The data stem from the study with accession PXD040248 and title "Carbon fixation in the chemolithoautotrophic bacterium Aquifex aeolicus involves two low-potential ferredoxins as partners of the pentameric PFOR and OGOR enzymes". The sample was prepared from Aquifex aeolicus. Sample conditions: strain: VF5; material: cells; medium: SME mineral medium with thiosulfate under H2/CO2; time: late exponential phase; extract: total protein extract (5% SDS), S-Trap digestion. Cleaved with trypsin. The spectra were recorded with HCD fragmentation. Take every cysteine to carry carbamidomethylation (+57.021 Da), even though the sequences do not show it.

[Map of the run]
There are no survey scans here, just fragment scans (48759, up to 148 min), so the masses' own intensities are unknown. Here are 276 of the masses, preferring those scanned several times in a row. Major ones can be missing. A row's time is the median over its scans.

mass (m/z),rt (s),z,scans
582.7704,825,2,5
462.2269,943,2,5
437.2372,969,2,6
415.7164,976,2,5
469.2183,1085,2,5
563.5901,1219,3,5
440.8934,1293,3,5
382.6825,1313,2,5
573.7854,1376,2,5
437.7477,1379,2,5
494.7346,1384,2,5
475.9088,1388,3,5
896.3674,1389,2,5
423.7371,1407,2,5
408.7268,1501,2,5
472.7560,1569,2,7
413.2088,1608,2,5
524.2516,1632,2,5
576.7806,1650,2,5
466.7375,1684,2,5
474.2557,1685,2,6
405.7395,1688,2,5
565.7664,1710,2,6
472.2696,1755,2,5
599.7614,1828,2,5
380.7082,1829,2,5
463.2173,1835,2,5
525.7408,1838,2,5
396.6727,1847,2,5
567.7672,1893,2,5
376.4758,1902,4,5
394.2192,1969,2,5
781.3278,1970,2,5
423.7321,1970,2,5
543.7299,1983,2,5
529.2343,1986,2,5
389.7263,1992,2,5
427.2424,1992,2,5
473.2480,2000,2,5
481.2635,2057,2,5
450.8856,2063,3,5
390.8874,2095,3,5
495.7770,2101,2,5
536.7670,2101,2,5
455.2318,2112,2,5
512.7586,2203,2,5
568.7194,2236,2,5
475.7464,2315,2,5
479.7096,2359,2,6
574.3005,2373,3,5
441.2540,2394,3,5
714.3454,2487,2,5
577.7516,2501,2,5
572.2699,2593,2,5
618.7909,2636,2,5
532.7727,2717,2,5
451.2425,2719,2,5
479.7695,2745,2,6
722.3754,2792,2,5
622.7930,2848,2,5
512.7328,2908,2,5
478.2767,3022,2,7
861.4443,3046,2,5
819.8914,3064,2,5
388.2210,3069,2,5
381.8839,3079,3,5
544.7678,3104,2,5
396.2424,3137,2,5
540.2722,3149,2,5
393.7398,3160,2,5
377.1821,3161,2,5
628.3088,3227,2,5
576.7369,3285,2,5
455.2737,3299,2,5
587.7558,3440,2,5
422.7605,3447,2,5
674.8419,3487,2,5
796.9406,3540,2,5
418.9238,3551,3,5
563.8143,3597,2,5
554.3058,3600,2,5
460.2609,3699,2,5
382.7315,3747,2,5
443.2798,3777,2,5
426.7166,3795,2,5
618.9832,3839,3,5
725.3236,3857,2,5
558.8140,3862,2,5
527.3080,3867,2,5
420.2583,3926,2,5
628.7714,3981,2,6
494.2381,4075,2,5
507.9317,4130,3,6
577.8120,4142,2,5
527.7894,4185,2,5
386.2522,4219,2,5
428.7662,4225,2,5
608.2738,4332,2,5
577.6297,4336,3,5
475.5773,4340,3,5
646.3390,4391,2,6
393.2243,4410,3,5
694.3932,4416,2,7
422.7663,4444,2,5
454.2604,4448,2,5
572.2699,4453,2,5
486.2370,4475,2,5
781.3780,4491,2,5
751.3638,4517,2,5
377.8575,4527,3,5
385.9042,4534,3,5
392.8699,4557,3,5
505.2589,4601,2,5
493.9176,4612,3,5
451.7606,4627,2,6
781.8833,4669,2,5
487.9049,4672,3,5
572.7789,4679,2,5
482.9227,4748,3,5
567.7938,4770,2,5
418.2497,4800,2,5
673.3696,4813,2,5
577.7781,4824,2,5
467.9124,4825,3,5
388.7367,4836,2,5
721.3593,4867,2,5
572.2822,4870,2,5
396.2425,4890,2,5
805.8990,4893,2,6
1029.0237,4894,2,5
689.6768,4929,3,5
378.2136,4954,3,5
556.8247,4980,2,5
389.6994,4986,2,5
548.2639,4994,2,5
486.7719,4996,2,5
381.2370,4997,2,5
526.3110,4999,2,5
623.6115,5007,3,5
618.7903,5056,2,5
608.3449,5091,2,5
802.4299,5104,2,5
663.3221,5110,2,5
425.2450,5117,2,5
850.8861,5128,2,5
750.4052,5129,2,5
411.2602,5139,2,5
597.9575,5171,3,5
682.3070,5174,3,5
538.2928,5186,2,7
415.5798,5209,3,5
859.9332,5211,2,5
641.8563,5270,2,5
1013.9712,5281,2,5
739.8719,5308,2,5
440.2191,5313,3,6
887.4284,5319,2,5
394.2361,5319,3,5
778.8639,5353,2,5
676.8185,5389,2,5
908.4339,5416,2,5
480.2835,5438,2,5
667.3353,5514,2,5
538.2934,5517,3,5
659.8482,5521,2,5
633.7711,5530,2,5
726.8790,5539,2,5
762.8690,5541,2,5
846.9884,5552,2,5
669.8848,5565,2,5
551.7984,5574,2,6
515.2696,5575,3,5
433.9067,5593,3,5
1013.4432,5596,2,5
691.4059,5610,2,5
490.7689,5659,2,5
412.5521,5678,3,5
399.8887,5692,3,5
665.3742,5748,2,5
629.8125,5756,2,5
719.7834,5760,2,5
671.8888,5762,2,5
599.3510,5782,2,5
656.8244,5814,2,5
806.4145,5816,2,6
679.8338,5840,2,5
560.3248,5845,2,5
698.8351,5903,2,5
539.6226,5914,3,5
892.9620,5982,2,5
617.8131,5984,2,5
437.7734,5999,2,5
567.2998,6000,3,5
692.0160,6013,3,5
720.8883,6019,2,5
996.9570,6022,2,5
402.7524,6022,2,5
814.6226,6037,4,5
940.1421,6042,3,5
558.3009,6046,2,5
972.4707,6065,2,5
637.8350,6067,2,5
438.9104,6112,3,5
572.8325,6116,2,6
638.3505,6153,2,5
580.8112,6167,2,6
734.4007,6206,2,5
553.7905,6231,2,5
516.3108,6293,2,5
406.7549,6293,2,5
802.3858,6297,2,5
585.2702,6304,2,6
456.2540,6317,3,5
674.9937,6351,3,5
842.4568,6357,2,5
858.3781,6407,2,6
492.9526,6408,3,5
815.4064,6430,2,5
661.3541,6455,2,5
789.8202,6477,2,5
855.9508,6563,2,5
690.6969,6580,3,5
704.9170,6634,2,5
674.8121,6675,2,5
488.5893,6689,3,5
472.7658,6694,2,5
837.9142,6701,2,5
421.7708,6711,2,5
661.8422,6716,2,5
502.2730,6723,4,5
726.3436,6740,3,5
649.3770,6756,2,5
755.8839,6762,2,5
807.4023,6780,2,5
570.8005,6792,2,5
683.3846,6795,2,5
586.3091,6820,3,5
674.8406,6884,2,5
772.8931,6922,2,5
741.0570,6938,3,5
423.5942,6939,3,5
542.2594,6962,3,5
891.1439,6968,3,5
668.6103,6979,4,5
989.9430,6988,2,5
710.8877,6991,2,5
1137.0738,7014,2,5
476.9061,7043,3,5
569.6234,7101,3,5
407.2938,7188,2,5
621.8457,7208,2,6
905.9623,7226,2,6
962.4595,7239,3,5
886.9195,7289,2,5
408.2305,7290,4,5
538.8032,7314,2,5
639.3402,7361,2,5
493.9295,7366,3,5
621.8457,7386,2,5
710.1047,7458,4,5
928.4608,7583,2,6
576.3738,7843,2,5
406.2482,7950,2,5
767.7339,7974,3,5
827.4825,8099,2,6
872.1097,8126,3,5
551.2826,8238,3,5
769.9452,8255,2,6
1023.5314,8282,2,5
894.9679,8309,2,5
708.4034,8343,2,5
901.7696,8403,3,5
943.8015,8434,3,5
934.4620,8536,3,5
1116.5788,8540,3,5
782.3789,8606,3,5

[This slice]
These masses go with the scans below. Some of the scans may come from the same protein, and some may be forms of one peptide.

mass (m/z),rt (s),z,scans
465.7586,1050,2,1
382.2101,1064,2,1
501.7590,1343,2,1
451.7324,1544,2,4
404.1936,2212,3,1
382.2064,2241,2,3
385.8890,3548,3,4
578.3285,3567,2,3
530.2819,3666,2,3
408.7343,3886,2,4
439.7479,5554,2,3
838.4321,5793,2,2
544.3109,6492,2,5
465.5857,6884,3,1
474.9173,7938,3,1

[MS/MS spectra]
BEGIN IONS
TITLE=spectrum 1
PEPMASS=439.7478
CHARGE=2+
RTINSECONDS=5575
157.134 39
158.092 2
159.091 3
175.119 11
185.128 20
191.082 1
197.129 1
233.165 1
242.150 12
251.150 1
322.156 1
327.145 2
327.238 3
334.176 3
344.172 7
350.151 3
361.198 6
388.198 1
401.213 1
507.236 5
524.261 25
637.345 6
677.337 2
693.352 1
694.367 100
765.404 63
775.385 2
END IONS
First choice: LAGLYWR
P(correct): 0.99
From: DUF2795 domain-containing protein (aq_600, O66859)
What each peak is: 157.134: a2, 158.092: y1-NH3, 159.091: immonium W, 175.119: y1, 185.128: b2, 242.150: b3, 322.156: int YW-CO, 334.176: int GLY, 344.172: y2-NH3, 350.151: int YW, 361.198: y2, 507.236: y3-NH3, 524.261: y3, 637.345: y4, 677.337: y5-NH3, 694.367: y5, 765.404: y6

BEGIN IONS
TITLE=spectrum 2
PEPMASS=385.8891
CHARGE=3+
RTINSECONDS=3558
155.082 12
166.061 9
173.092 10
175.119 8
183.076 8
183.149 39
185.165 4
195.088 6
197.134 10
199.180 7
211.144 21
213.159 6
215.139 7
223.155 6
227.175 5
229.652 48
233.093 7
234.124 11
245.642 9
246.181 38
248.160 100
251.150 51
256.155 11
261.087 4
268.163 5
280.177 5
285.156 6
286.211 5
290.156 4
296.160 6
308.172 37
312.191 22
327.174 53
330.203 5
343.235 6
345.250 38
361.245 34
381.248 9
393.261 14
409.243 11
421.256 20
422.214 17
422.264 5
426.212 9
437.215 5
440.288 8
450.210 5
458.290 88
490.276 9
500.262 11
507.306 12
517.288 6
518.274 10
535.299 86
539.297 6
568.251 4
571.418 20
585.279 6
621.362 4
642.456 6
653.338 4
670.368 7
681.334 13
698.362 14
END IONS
First choice: LHGINYPITK
P(correct): 0.99
From: DUF2795 domain-containing protein (aq_600, O66859)
What each peak is: 183.149: int PI-CO, 195.088: int HG, 211.144: int PI, 215.139: int IT, 223.155: a2, 229.652: y4++, 248.160: y2, 251.150: b2, 280.177: a3, 285.156: int GIN, 308.172: b3, 312.191: int PIT, 343.235: y3-H2O, 361.245: y3, 393.261: a4, 421.256: b4, 422.214: int HGIN, 440.288: y4-H2O, 507.306: a5, 517.288: b5-H2O, 518.274: b5-NH3, 535.299: b5, 621.362: y5, 670.368: a6, 681.334: b6-NH3, 698.362: b6

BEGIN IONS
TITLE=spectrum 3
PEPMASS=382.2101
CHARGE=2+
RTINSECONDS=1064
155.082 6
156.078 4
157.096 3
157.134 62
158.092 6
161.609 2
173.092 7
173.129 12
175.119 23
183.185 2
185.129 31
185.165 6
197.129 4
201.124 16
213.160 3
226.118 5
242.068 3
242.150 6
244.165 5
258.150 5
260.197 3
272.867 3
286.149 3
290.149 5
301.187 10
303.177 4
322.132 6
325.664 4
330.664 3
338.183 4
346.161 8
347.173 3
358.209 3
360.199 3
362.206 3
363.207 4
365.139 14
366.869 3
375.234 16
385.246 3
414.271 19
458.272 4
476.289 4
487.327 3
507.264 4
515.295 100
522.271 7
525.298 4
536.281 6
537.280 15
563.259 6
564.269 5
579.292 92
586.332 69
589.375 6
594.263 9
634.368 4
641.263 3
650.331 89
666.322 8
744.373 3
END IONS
First choice: LAGM[Oxidation]SIR
P(correct): 0.99
From: DUF2795 domain-containing protein (aq_600, O66859)
What each peak is: 157.134: a2, 158.092: y1-NH3, 173.129: int SI-CO, 175.119: y1, 185.129: b2, 201.124: int SI, 242.150: b3, 258.150: y5-CH4SO++, 290.149: y5++, 325.664: y6++, 358.209: y3-NH3, 375.234: y3, 458.272: y4-CH4SO, 515.295: y5-CH4SO, 522.271: y4, 579.292: y5, 586.332: y6-CH4SO, 650.331: y6

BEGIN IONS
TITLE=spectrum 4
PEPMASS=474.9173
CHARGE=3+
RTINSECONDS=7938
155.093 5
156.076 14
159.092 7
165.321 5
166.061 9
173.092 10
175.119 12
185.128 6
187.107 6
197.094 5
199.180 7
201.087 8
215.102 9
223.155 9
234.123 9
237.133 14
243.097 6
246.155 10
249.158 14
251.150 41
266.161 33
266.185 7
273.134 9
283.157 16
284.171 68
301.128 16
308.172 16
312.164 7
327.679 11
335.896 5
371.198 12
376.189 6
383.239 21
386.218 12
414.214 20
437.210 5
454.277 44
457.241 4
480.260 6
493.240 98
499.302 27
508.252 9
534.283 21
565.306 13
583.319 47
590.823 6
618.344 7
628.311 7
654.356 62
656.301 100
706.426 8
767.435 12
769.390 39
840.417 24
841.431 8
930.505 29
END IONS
First choice: [Formyl]-DVLHYIAEAVHK
P(correct): 0.85
From: DUF2795 domain-containing protein (aq_600, O66859)
What each peak is: 173.092: int AE-CO, 185.128: int IA, 201.087: int AE, 215.102: a2, 223.155: int LH-CO, 237.133: int VH, 243.097: b2, 251.150: int LH, 266.161: y2-H2O, 273.134: int HY-CO, 283.157: y5-H2O++, 284.171: y2, 301.128: int HY, 308.172: int AVH, 327.679: y6++, 376.189: b6-H2O++, 383.239: y3, 414.214: int LHY, 437.210: int EAVH, 454.277: y4, 457.241: y8-NH3++, 493.240: b4, 534.283: y9++, 565.306: y5-H2O, 583.319: y5, 590.823: y10++, 628.311: a5, 654.356: y6, 656.301: b5, 767.435: y7, 769.390: b6, 840.417: b7, 930.505: y8

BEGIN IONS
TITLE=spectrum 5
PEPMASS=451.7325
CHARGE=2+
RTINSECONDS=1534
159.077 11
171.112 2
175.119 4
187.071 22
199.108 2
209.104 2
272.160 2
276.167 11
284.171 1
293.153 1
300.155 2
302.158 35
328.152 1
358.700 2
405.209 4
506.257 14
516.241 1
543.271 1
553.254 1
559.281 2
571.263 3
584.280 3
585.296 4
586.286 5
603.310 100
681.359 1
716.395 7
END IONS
First choice: GEIPTETR
P(correct): 0.99
From: DUF2795 domain-containing protein (aq_600, O66859)
What each peak is: 159.077: a2, 171.112: int PT-CO, 175.119: y1, 187.071: b2, 199.108: int PT, 272.160: a3, 276.167: y2, 293.153: y5-H2O++, 300.155: b3, 302.158: y5++, 328.152: int PTE, 358.700: y6++, 405.209: y3, 506.257: y4, 585.296: y5-H2O, 586.286: y5-NH3, 603.310: y5, 716.395: y6

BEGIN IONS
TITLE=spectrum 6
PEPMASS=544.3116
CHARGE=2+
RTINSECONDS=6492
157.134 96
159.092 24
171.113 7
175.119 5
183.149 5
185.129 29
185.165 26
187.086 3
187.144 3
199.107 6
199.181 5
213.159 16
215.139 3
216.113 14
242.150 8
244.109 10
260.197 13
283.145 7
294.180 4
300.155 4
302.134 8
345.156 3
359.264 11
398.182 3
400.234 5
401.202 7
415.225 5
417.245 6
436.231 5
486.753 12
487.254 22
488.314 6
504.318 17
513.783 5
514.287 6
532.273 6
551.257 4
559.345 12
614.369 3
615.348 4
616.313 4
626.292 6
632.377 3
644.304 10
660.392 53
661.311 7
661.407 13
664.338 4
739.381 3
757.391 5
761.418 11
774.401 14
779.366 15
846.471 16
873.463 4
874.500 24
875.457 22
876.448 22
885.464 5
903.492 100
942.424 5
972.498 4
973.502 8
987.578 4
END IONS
First choice: ALGWTAEVLK
P(correct): 0.99
From: DUF2795 domain-containing protein (aq_600, O66859)
What each peak is: 157.134: a2, 159.092: immonium W, 171.113: int LG, 185.129: b2, 185.165: int VL-CO, 213.159: int VL, 216.113: int GW-CO, 242.150: b3, 244.109: int GW, 260.197: y2, 300.155: int AEV, 302.134: int TAE, 345.156: int GWT, 359.264: y3, 401.202: int TAEV, 415.225: y7-NH3++, 559.345: y5, 660.392: y6, 846.471: y7, 903.492: y8

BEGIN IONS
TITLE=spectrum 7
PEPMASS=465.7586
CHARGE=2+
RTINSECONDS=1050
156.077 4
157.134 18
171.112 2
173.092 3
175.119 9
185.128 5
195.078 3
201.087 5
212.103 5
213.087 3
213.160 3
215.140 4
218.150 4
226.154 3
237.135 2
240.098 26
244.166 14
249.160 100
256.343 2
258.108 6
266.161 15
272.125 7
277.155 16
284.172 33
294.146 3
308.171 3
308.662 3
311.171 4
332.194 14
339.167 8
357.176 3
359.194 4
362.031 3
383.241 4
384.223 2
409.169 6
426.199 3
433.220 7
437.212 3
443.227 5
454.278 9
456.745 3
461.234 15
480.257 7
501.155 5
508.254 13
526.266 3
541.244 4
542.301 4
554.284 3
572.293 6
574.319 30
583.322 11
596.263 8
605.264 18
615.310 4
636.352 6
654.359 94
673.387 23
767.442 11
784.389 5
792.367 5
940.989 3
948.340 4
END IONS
Against scan 4, the neutral mass is about 492.23 Da lighter. Shared peaks include that scan's y2, y3, y4, y5, y6 and y7. Shifted by that mass: that scan's b6 to 277.155 (b2 here).
First choice: YIAEAVHK
P(correct): 0.90
From: DUF2795 domain-containing protein (aq_600, O66859)
What each peak is: 157.134: int IA-CO, 171.112: int AV, 173.092: int AE-CO, 185.128: int IA, 201.087: int AE, 237.135: int VH, 249.160: a2, 266.161: y2-H2O, 272.125: int AEA, 277.155: b2, 284.172: y2, 308.171: int AVH, 383.241: y3, 384.223: y7++, 437.212: int EAVH, 454.278: y4, 583.322: y5, 636.352: y6-H2O, 654.359: y6, 767.442: y7

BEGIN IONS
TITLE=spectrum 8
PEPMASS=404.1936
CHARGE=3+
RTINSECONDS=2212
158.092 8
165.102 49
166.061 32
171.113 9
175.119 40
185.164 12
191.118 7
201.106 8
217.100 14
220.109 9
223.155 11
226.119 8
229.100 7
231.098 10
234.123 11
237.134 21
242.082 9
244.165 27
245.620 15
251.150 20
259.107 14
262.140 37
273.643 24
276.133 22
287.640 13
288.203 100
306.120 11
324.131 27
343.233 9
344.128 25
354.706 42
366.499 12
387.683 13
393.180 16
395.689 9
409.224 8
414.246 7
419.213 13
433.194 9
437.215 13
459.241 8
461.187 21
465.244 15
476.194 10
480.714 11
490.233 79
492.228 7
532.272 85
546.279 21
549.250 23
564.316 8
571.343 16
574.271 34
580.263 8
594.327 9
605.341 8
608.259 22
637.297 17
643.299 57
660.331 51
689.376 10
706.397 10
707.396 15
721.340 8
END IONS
First choice: IHGEHFPMDK
P(correct): 0.99
From: DUF2795 domain-containing protein (aq_600, O66859)
What each peak is: 223.155: a2, 245.620: y4++, 251.150: b2, 262.140: y2, 287.640: b5++, 306.120: int HGE-H2O, 324.131: int HGE, 344.128: int PMD, 366.499: y9+++, 387.683: y6++, 393.180: y3, 437.215: b4, 461.187: int HGEH, 480.714: y8++, 490.233: y4, 546.279: a5, 549.250: y9++, 574.271: b5, 637.297: y5, 721.340: b6

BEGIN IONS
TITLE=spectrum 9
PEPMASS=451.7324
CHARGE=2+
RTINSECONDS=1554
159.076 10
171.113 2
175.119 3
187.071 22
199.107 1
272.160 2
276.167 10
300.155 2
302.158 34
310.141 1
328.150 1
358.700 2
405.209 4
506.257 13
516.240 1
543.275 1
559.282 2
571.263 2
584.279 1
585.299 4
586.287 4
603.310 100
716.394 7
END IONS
The same precursor as scan 5 and at about the same time. Shared peaks include that scan's y1, y2, y3, y4, y5, y5++, y6 and y6++.
First choice: GEIPTETR
P(correct): 0.99
From: DUF2795 domain-containing protein (aq_600, O66859)
What each peak is: 159.076: a2, 171.113: int PT-CO, 175.119: y1, 187.071: b2, 199.107: int PT, 272.160: a3, 276.167: y2, 300.155: b3, 302.158: y5++, 310.141: int PTE-H2O, 328.150: int PTE, 358.700: y6++, 405.209: y3, 506.257: y4, 585.299: y5-H2O, 586.287: y5-NH3, 603.310: y5, 716.394: y6

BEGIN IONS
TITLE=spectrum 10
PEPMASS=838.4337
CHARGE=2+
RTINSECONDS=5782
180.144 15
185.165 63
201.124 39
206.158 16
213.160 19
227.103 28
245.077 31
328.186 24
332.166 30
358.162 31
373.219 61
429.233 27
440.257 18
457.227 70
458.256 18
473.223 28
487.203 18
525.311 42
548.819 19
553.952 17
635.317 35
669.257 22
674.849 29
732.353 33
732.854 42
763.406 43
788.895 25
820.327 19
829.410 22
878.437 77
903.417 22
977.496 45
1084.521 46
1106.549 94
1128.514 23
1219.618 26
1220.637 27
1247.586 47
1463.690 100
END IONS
First choice: VIDEIEVDKFDTPR
P(correct): 0.99
From: DUF2795 domain-containing protein (aq_600, O66859)
What each peak is: 185.165: a2, 213.160: b2, 245.077: int DE, 328.186: b3, 358.162: int IDE, 373.219: y3, 429.233: a4, 457.227: b4, 487.203: int DEIE, 635.317: y5, 674.849: y11++, 732.353: y12++, 732.854: y12++ iso1, 763.406: y6, 788.895: y13++, 878.437: y7, 977.496: y8, 1106.549: y9, 1219.618: y10, 1463.690: y12

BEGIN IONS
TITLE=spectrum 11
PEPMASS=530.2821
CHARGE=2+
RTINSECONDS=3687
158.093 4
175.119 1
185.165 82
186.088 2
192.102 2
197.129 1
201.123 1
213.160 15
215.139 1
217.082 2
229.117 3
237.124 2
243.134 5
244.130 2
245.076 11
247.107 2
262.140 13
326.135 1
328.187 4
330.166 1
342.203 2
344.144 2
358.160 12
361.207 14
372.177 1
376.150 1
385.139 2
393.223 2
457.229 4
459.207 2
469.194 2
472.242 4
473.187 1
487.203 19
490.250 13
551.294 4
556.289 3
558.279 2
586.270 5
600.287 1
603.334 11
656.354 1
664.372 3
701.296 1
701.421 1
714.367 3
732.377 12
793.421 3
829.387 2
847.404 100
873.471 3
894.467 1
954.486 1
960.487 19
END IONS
Against scan 10, the neutral mass is about 616.30 Da lighter. Recurring here: scan 10's b2, b3 and b4. Moved by the same mass: that scan's y7 to 262.140 (y2 here), y9 to 490.250 (y4 here), y12 to 847.404 (y7 here).
First choice: VIDEIEVDK
P(correct): 0.99
From: DUF2795 domain-containing protein (aq_600, O66859)
What each peak is: 185.165: a2, 201.123: int ID-CO, 213.160: b2, 215.139: int EI-CO, 217.082: int DE-CO, 229.117: int ID, 243.134: int EI, 244.130: y2-H2O, 245.076: int DE, 262.140: y2, 326.135: int EVD-H2O, 328.187: b3, 342.203: int IEV, 344.144: int EVD, 358.160: int IDE, 361.207: y3, 372.177: int EIE, 457.229: b4, 472.242: y4-H2O, 487.203: int DEIE, 490.250: y4, 603.334: y5, 714.367: y6-H2O, 732.377: y6, 829.387: y7-H2O, 847.404: y7, 960.487: y8

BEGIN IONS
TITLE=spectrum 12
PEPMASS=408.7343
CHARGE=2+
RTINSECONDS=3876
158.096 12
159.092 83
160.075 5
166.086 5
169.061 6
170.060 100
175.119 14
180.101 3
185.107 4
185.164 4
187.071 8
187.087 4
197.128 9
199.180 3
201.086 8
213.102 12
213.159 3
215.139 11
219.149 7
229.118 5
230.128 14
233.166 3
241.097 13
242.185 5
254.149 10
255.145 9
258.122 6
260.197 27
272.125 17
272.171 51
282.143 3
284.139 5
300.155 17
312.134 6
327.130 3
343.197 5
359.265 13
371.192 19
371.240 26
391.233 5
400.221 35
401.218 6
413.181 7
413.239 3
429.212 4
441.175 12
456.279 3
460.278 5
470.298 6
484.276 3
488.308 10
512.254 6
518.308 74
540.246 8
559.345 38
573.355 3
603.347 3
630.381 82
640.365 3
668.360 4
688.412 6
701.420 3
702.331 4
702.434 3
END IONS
First choice: WAAEVLK
P(correct): 0.99
From: DUF2795 domain-containing protein (aq_600, O66859)
What each peak is: 159.092: immonium W, 230.128: a2, 242.185: y2-H2O, 258.122: b2, 260.197: y2, 272.125: int AAE, 282.143: int AEV-H2O, 300.155: int AEV, 359.265: y3, 371.192: int AAEV, 400.221: p-NH3++, 413.239: int AEVL, 470.298: y4-H2O, 488.308: y4, 559.345: y5, 630.381: y6

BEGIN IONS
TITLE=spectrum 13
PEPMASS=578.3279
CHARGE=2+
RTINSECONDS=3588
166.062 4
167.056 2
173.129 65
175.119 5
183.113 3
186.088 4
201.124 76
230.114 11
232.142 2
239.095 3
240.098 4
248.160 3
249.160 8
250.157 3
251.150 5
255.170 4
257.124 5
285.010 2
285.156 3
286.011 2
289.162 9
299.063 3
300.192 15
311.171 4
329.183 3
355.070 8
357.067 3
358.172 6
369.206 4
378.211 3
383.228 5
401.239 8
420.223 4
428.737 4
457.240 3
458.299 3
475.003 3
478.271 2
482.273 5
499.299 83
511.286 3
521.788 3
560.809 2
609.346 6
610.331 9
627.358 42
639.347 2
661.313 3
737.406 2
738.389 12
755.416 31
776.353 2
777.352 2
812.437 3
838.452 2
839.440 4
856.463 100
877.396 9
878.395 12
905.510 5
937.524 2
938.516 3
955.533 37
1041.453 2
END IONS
First choice: LHGINYPITK
P(correct): 0.90
From: DUF2795 domain-containing protein (aq_600, O66859)
What each peak is: 248.160: y2, 251.150: b2, 458.299: y4, 521.788: y9++, 905.510: y8

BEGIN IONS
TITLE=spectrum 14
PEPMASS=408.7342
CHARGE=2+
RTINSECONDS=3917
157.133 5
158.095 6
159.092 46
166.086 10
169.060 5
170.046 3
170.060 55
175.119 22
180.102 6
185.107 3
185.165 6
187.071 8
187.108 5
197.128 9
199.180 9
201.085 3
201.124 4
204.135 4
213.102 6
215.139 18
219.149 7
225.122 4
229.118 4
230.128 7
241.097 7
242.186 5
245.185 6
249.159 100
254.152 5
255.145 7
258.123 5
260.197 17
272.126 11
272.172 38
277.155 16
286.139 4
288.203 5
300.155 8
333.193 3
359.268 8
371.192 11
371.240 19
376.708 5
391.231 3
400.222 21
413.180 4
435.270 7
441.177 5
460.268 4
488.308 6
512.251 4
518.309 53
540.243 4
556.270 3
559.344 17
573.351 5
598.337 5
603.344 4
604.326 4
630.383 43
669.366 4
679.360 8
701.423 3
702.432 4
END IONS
The same precursor as scan 12. The peaks in common include that scan's b2, y2, y3, y4, y5 and y6.
First choice: WAAEVLK
P(correct): 0.99
From: DUF2795 domain-containing protein (aq_600, O66859)
What each peak is: 159.092: immonium W, 230.128: a2, 242.186: y2-H2O, 258.123: b2, 260.197: y2, 272.126: int AAE, 300.155: int AEV, 359.268: y3, 371.192: int AAEV, 400.222: p-NH3++, 488.308: y4, 559.344: y5, 630.383: y6

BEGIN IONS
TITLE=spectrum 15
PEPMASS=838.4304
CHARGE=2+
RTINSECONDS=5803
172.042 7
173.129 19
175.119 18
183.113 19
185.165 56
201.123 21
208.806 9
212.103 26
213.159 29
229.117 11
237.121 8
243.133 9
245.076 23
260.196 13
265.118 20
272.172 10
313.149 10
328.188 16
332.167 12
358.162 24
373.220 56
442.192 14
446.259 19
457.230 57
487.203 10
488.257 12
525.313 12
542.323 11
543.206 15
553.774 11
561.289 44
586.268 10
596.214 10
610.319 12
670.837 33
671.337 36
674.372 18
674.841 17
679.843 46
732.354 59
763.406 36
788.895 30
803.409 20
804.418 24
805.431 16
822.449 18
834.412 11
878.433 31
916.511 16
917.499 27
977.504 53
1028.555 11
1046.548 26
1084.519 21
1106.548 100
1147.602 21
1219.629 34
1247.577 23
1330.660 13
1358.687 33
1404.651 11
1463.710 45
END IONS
The same precursor as scan 10 and at about the same time. Recurring here: that scan's y7, y8, y9, y10, y11++, y12, y12++ and y13++.
First choice: VIDEIEVDKFDTPR
P(correct): 0.99
From: DUF2795 domain-containing protein (aq_600, O66859)
What each peak is: 175.119: y1, 185.165: a2, 201.123: int ID-CO, 213.159: b2, 229.117: int ID, 243.133: int EI, 245.076: int DE, 272.172: y2, 328.188: b3, 358.162: int IDE, 373.220: y3, 457.230: b4, 487.203: int DEIE, 553.774: y9++, 610.319: y10++, 674.841: y11++, 732.354: y12++, 763.406: y6, 788.895: y13++, 878.433: y7, 977.504: y8, 1106.548: y9, 1219.629: y10, 1330.660: y11-H2O, 1463.710: y12

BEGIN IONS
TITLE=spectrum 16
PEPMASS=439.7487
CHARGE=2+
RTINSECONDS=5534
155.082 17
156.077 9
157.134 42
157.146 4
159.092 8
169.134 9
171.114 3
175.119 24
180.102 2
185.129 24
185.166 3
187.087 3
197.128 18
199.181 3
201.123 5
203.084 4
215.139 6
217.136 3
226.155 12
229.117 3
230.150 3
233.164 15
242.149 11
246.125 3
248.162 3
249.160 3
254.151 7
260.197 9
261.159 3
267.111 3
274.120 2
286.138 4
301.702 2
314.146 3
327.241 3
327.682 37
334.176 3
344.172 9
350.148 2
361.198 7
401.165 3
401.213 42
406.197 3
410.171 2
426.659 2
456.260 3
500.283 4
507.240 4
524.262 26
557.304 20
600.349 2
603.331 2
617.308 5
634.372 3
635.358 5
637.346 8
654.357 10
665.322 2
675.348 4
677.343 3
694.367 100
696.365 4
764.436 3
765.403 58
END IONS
The same precursor as scan 1. The peaks in common include that scan's b2, b3, y1, y2, y3, y4, y5 and y6.
First choice: LAGLYWR
P(correct): 0.99
From: DUF2795 domain-containing protein (aq_600, O66859)
What each peak is: 157.134: a2, 159.092: immonium W, 171.114: int GL, 175.119: y1, 185.129: b2, 242.149: b3, 334.176: int GLY, 344.172: y2-NH3, 350.148: int YW, 361.198: y2, 500.283: b5-H2O, 507.240: y3-NH3, 524.262: y3, 637.346: y4, 677.343: y5-NH3, 694.367: y5, 765.403: y6

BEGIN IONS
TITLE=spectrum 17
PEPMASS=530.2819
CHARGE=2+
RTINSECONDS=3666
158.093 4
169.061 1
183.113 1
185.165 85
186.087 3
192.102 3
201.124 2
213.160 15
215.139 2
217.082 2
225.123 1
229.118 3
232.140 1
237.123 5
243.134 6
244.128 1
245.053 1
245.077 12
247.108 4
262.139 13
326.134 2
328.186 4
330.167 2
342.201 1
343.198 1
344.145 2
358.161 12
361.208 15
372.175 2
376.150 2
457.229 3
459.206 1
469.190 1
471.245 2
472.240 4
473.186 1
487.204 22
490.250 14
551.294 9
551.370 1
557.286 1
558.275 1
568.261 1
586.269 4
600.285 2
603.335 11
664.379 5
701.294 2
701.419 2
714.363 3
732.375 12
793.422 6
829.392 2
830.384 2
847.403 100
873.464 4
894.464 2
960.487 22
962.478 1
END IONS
Same precursor as scan 11 and at about the same time. Shared peaks include that scan's b4, y2, y3, y4, y5, y6, y7 and y8.
First choice: VIDEIEVDK
P(correct): 0.99
From: DUF2795 domain-containing protein (aq_600, O66859)
What each peak is: 185.165: a2, 201.124: int ID-CO, 213.160: b2, 215.139: int EI-CO, 217.082: int DE-CO, 225.123: int EI-H2O, 229.118: int ID, 243.134: int EI, 244.128: y2-H2O, 245.077: int DE, 262.139: y2, 326.134: int EVD-H2O, 328.186: b3, 342.201: int IEV, 343.198: y3-H2O, 344.145: int EVD, 358.161: int IDE, 361.208: y3, 372.175: int EIE, 457.229: b4, 471.245: int IDEI, 472.240: y4-H2O, 487.204: int DEIE, 490.250: y4, 603.335: y5, 714.363: y6-H2O, 732.375: y6, 829.392: y7-H2O, 830.384: y7-NH3, 847.403: y7, 960.487: y8

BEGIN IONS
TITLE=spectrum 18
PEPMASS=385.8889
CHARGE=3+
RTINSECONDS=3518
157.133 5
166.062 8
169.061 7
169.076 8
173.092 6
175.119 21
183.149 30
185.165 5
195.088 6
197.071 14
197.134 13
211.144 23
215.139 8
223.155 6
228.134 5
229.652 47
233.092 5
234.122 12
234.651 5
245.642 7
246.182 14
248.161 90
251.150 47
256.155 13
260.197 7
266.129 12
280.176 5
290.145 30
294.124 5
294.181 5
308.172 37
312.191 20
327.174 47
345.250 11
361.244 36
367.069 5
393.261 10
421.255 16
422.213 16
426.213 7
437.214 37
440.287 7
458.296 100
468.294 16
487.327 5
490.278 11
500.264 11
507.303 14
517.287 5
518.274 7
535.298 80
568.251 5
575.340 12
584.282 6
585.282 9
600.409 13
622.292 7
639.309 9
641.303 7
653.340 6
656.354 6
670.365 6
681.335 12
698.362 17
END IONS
The same precursor as scan 2. Shared peaks include that scan's b2, b3, b4, b5, b6, y2, y3 and y4++.
First choice: LHGINYPITK
P(correct): 0.99
From: DUF2795 domain-containing protein (aq_600, O66859)
What each peak is: 183.149: int PI-CO, 195.088: int HG, 211.144: int PI, 215.139: int IT, 223.155: a2, 228.134: int IN, 229.652: y4++, 248.161: y2, 251.150: b2, 280.176: a3, 294.181: int PIT-H2O, 308.172: b3, 312.191: int PIT, 361.244: y3, 393.261: a4, 421.255: b4, 422.213: int HGIN, 440.287: y4-H2O, 458.296: y4, 507.303: a5, 517.287: b5-H2O, 518.274: b5-NH3, 535.298: b5, 670.365: a6, 681.335: b6-NH3, 698.362: b6

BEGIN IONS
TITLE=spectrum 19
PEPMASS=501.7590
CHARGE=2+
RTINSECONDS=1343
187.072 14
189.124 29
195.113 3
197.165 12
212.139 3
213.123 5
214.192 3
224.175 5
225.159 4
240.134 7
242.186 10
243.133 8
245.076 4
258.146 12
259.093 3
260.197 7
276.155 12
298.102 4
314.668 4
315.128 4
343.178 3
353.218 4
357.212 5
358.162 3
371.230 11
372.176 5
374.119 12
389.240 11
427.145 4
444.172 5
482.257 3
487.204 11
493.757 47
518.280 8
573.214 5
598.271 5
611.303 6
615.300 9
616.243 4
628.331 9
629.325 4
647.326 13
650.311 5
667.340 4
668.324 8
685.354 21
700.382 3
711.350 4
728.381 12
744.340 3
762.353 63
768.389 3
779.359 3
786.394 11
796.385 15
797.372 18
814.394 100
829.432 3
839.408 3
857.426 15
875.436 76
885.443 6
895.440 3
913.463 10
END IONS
First choice: KLEEQGEVA
P(correct): 0.99
From: DUF2795 domain-containing protein (aq_600, O66859)
What each peak is: 189.124: y2, 214.192: a2, 224.175: b2-H2O, 225.159: b2-NH3, 242.186: b2, 314.668: b5++, 315.128: int EQG, 343.178: b6++, 353.218: b3-H2O, 371.230: b3, 372.176: int LEE, 444.172: int EEQG, 482.257: b4-H2O, 611.303: b5-NH3, 628.331: b5, 667.340: b6-H2O, 668.324: b6-NH3, 685.354: b6, 796.385: b7-H2O, 797.372: b7-NH3, 814.394: b7, 913.463: b8
Another precursor seems to contribute: KLDEELEK, 2+, precursor 502.27. Ions: 276.155: y2, 357.212: b3, 389.240: y3, 518.280: y4, 615.300: b5, 647.326: y5, 728.381: b6, 762.353: y6, 857.426: b7, 875.436: y7

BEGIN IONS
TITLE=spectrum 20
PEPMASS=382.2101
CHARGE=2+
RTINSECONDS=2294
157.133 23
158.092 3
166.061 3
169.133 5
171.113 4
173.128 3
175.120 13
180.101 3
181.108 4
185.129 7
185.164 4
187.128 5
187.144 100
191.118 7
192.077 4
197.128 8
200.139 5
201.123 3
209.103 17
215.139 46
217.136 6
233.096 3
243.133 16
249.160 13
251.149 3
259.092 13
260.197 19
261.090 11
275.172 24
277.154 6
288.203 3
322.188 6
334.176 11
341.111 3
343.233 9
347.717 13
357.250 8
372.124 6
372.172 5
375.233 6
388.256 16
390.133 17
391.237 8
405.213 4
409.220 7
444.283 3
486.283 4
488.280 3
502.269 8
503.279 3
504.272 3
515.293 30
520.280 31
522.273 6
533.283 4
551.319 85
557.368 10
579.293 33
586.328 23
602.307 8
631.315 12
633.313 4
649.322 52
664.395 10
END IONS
The same precursor as scan 3, but 21 min later. The peaks in common include that scan's b2, y1, y3, y4 and y5.
First choice: LAGM[Oxidation]SIR
P(correct): 0.90
From: DUF2795 domain-containing protein (aq_600, O66859)
What each peak is: 157.133: a2, 158.092: y1-NH3, 175.120: y1, 185.129: b2, 288.203: y2, 375.233: y3, 515.293: y5-CH4SO, 522.273: y4, 579.293: y5, 586.328: y6-CH4SO

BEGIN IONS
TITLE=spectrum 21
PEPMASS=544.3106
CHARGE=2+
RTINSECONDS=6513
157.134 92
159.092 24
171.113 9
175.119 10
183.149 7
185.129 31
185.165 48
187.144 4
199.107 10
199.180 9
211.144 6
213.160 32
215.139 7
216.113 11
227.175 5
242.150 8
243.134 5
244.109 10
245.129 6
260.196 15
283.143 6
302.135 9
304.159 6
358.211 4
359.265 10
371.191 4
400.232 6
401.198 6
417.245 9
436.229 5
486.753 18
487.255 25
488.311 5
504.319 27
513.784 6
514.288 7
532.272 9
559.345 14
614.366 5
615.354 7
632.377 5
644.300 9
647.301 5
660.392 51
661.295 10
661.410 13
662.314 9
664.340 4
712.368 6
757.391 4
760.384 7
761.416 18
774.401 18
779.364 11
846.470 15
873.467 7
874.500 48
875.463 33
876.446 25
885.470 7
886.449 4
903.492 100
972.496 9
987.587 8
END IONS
Same precursor as scan 6 and at about the same time. The peaks in common include scan 6's b2, b3, y2, y3, y5, y6, y7 and y8.
First choice: ALGWTAEVLK
P(correct): 0.99
From: DUF2795 domain-containing protein (aq_600, O66859)
What each peak is: 157.134: a2, 159.092: immonium W, 185.129: b2, 242.150: b3, 260.196: y2, 302.135: int TAE, 359.265: y3, 488.311: y4, 559.345: y5, 660.392: y6, 846.470: y7, 903.492: y8

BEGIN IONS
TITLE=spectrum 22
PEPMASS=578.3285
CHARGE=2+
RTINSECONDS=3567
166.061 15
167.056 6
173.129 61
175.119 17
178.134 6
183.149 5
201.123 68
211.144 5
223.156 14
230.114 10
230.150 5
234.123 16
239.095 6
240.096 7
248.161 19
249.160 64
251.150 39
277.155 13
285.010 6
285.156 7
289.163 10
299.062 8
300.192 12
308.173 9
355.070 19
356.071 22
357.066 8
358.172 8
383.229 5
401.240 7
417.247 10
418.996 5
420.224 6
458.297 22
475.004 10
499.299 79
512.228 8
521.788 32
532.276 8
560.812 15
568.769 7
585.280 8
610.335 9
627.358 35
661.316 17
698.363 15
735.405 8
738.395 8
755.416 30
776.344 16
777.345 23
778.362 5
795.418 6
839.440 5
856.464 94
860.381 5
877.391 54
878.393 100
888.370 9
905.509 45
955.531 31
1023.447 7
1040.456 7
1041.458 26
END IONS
Same precursor as scan 13 and at about the same time. Recurring here: scan 13's b2, y2, y4, y8 and y9++.
First choice: LHGINYPITK
P(correct): 0.99
From: DUF2795 domain-containing protein (aq_600, O66859)
What each peak is: 223.156: a2, 230.150: y2-H2O, 248.161: y2, 251.150: b2, 308.173: b3, 458.297: y4, 521.788: y9++, 698.363: b6, 735.405: y6, 795.418: b7, 905.509: y8
Another precursor seems to contribute: LYTDEDLER, 2+, precursor 577.27. Ions: 175.119: y1, 277.155: b2, 417.247: y3, 532.276: y4, 661.316: y5, 776.344: y6, 877.391: y7, 1040.456: y8

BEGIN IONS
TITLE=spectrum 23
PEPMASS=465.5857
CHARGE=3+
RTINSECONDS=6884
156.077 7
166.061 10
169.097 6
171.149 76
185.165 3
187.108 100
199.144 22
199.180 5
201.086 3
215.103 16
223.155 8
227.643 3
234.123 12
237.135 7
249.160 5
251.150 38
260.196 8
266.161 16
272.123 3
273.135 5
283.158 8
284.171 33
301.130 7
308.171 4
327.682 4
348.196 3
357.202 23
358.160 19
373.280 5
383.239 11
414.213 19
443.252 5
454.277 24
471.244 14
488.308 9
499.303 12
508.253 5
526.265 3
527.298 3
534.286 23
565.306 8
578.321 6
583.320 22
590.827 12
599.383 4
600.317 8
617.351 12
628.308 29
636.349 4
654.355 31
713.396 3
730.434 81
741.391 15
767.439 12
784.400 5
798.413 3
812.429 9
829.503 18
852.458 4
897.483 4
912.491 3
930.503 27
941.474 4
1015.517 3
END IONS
Compared with scan 4, the neutral mass is about 27.99 Da lighter. Recurring here: scan 4's y4, y5, y6, y6++, y7, y8, y9++ and y10++. Shifted by that mass: scan 4's b2 to 215.103, b5 to 628.308, b6 to 741.391, b7 to 812.429.
First choice: DVLHYIAEAVHK
P(correct): 0.99
From: DUF2795 domain-containing protein (aq_600, O66859)
What each peak is: 187.108: a2, 201.086: int AE, 215.103: b2, 223.155: int LH-CO, 227.643: y4++, 237.135: int VH, 251.150: int LH, 266.161: y2-H2O, 272.123: int AEA, 273.135: int HY-CO, 283.158: y5-H2O++, 284.171: y2, 301.130: int HY, 308.171: int AVH, 327.682: y6++, 383.239: y3, 414.213: int LHY, 454.277: y4, 471.244: b8++, 527.298: int LHYI, 534.286: y9++, 565.306: y5-H2O, 583.320: y5, 590.827: y10++, 600.317: a5, 628.308: b5, 636.349: y6-H2O, 654.355: y6, 713.396: a6, 741.391: b6, 767.439: y7, 812.429: b7, 912.491: y8-H2O, 930.503: y8, 941.474: b8
Another precursor seems to contribute: VVLEDLLK, 2+, precursor 464.79. Ions: 199.144: b2, 260.196: y2, 373.280: y3, 488.308: y4, 617.351: y5, 730.434: y6, 829.503: y7

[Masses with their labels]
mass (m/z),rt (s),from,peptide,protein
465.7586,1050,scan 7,YIAEAVHK,DUF2795 domain-containing protein (O66859)
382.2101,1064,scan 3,LAGM[Oxidation]SIR,DUF2795 domain-containing protein (O66859)
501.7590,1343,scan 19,KLEEQGEVA,DUF2795 domain-containing protein (O66859)
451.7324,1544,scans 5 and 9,GEIPTETR,DUF2795 domain-containing protein (O66859)
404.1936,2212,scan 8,IHGEHFPMDK,DUF2795 domain-containing protein (O66859)
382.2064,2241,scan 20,LAGM[Oxidation]SIR,DUF2795 domain-containing protein (O66859)
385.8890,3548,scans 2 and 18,LHGINYPITK,DUF2795 domain-containing protein (O66859)
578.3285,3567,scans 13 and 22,LHGINYPITK,DUF2795 domain-containing protein (O66859)
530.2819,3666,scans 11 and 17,VIDEIEVDK,DUF2795 domain-containing protein (O66859)
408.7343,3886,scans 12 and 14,WAAEVLK,DUF2795 domain-containing protein (O66859)
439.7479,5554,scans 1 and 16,LAGLYWR,DUF2795 domain-containing protein (O66859)
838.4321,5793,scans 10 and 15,VIDEIEVDKFDTPR,DUF2795 domain-containing protein (O66859)
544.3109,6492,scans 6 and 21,ALGWTAEVLK,DUF2795 domain-containing protein (O66859)
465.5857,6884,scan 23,DVLHYIAEAVHK,DUF2795 domain-containing protein (O66859)
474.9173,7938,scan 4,[Formyl]-DVLHYIAEAVHK,DUF2795 domain-containing protein (O66859)

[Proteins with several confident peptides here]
- Scans 1, 2, 3, 4, 5, 6, 7, 8, 9, 10, 11, 12, 13, 14, 15, 16, 17, 18, 19, 20, 21, 22 and 23: 12 peptides of DUF2795 domain-containing protein (aq_600, O66859). These scans cover residues 8-17, 19-28, 35-41, 48-73, 78-85, 90-96, 98-107, 114-120 and 152-160 of its 160 residues.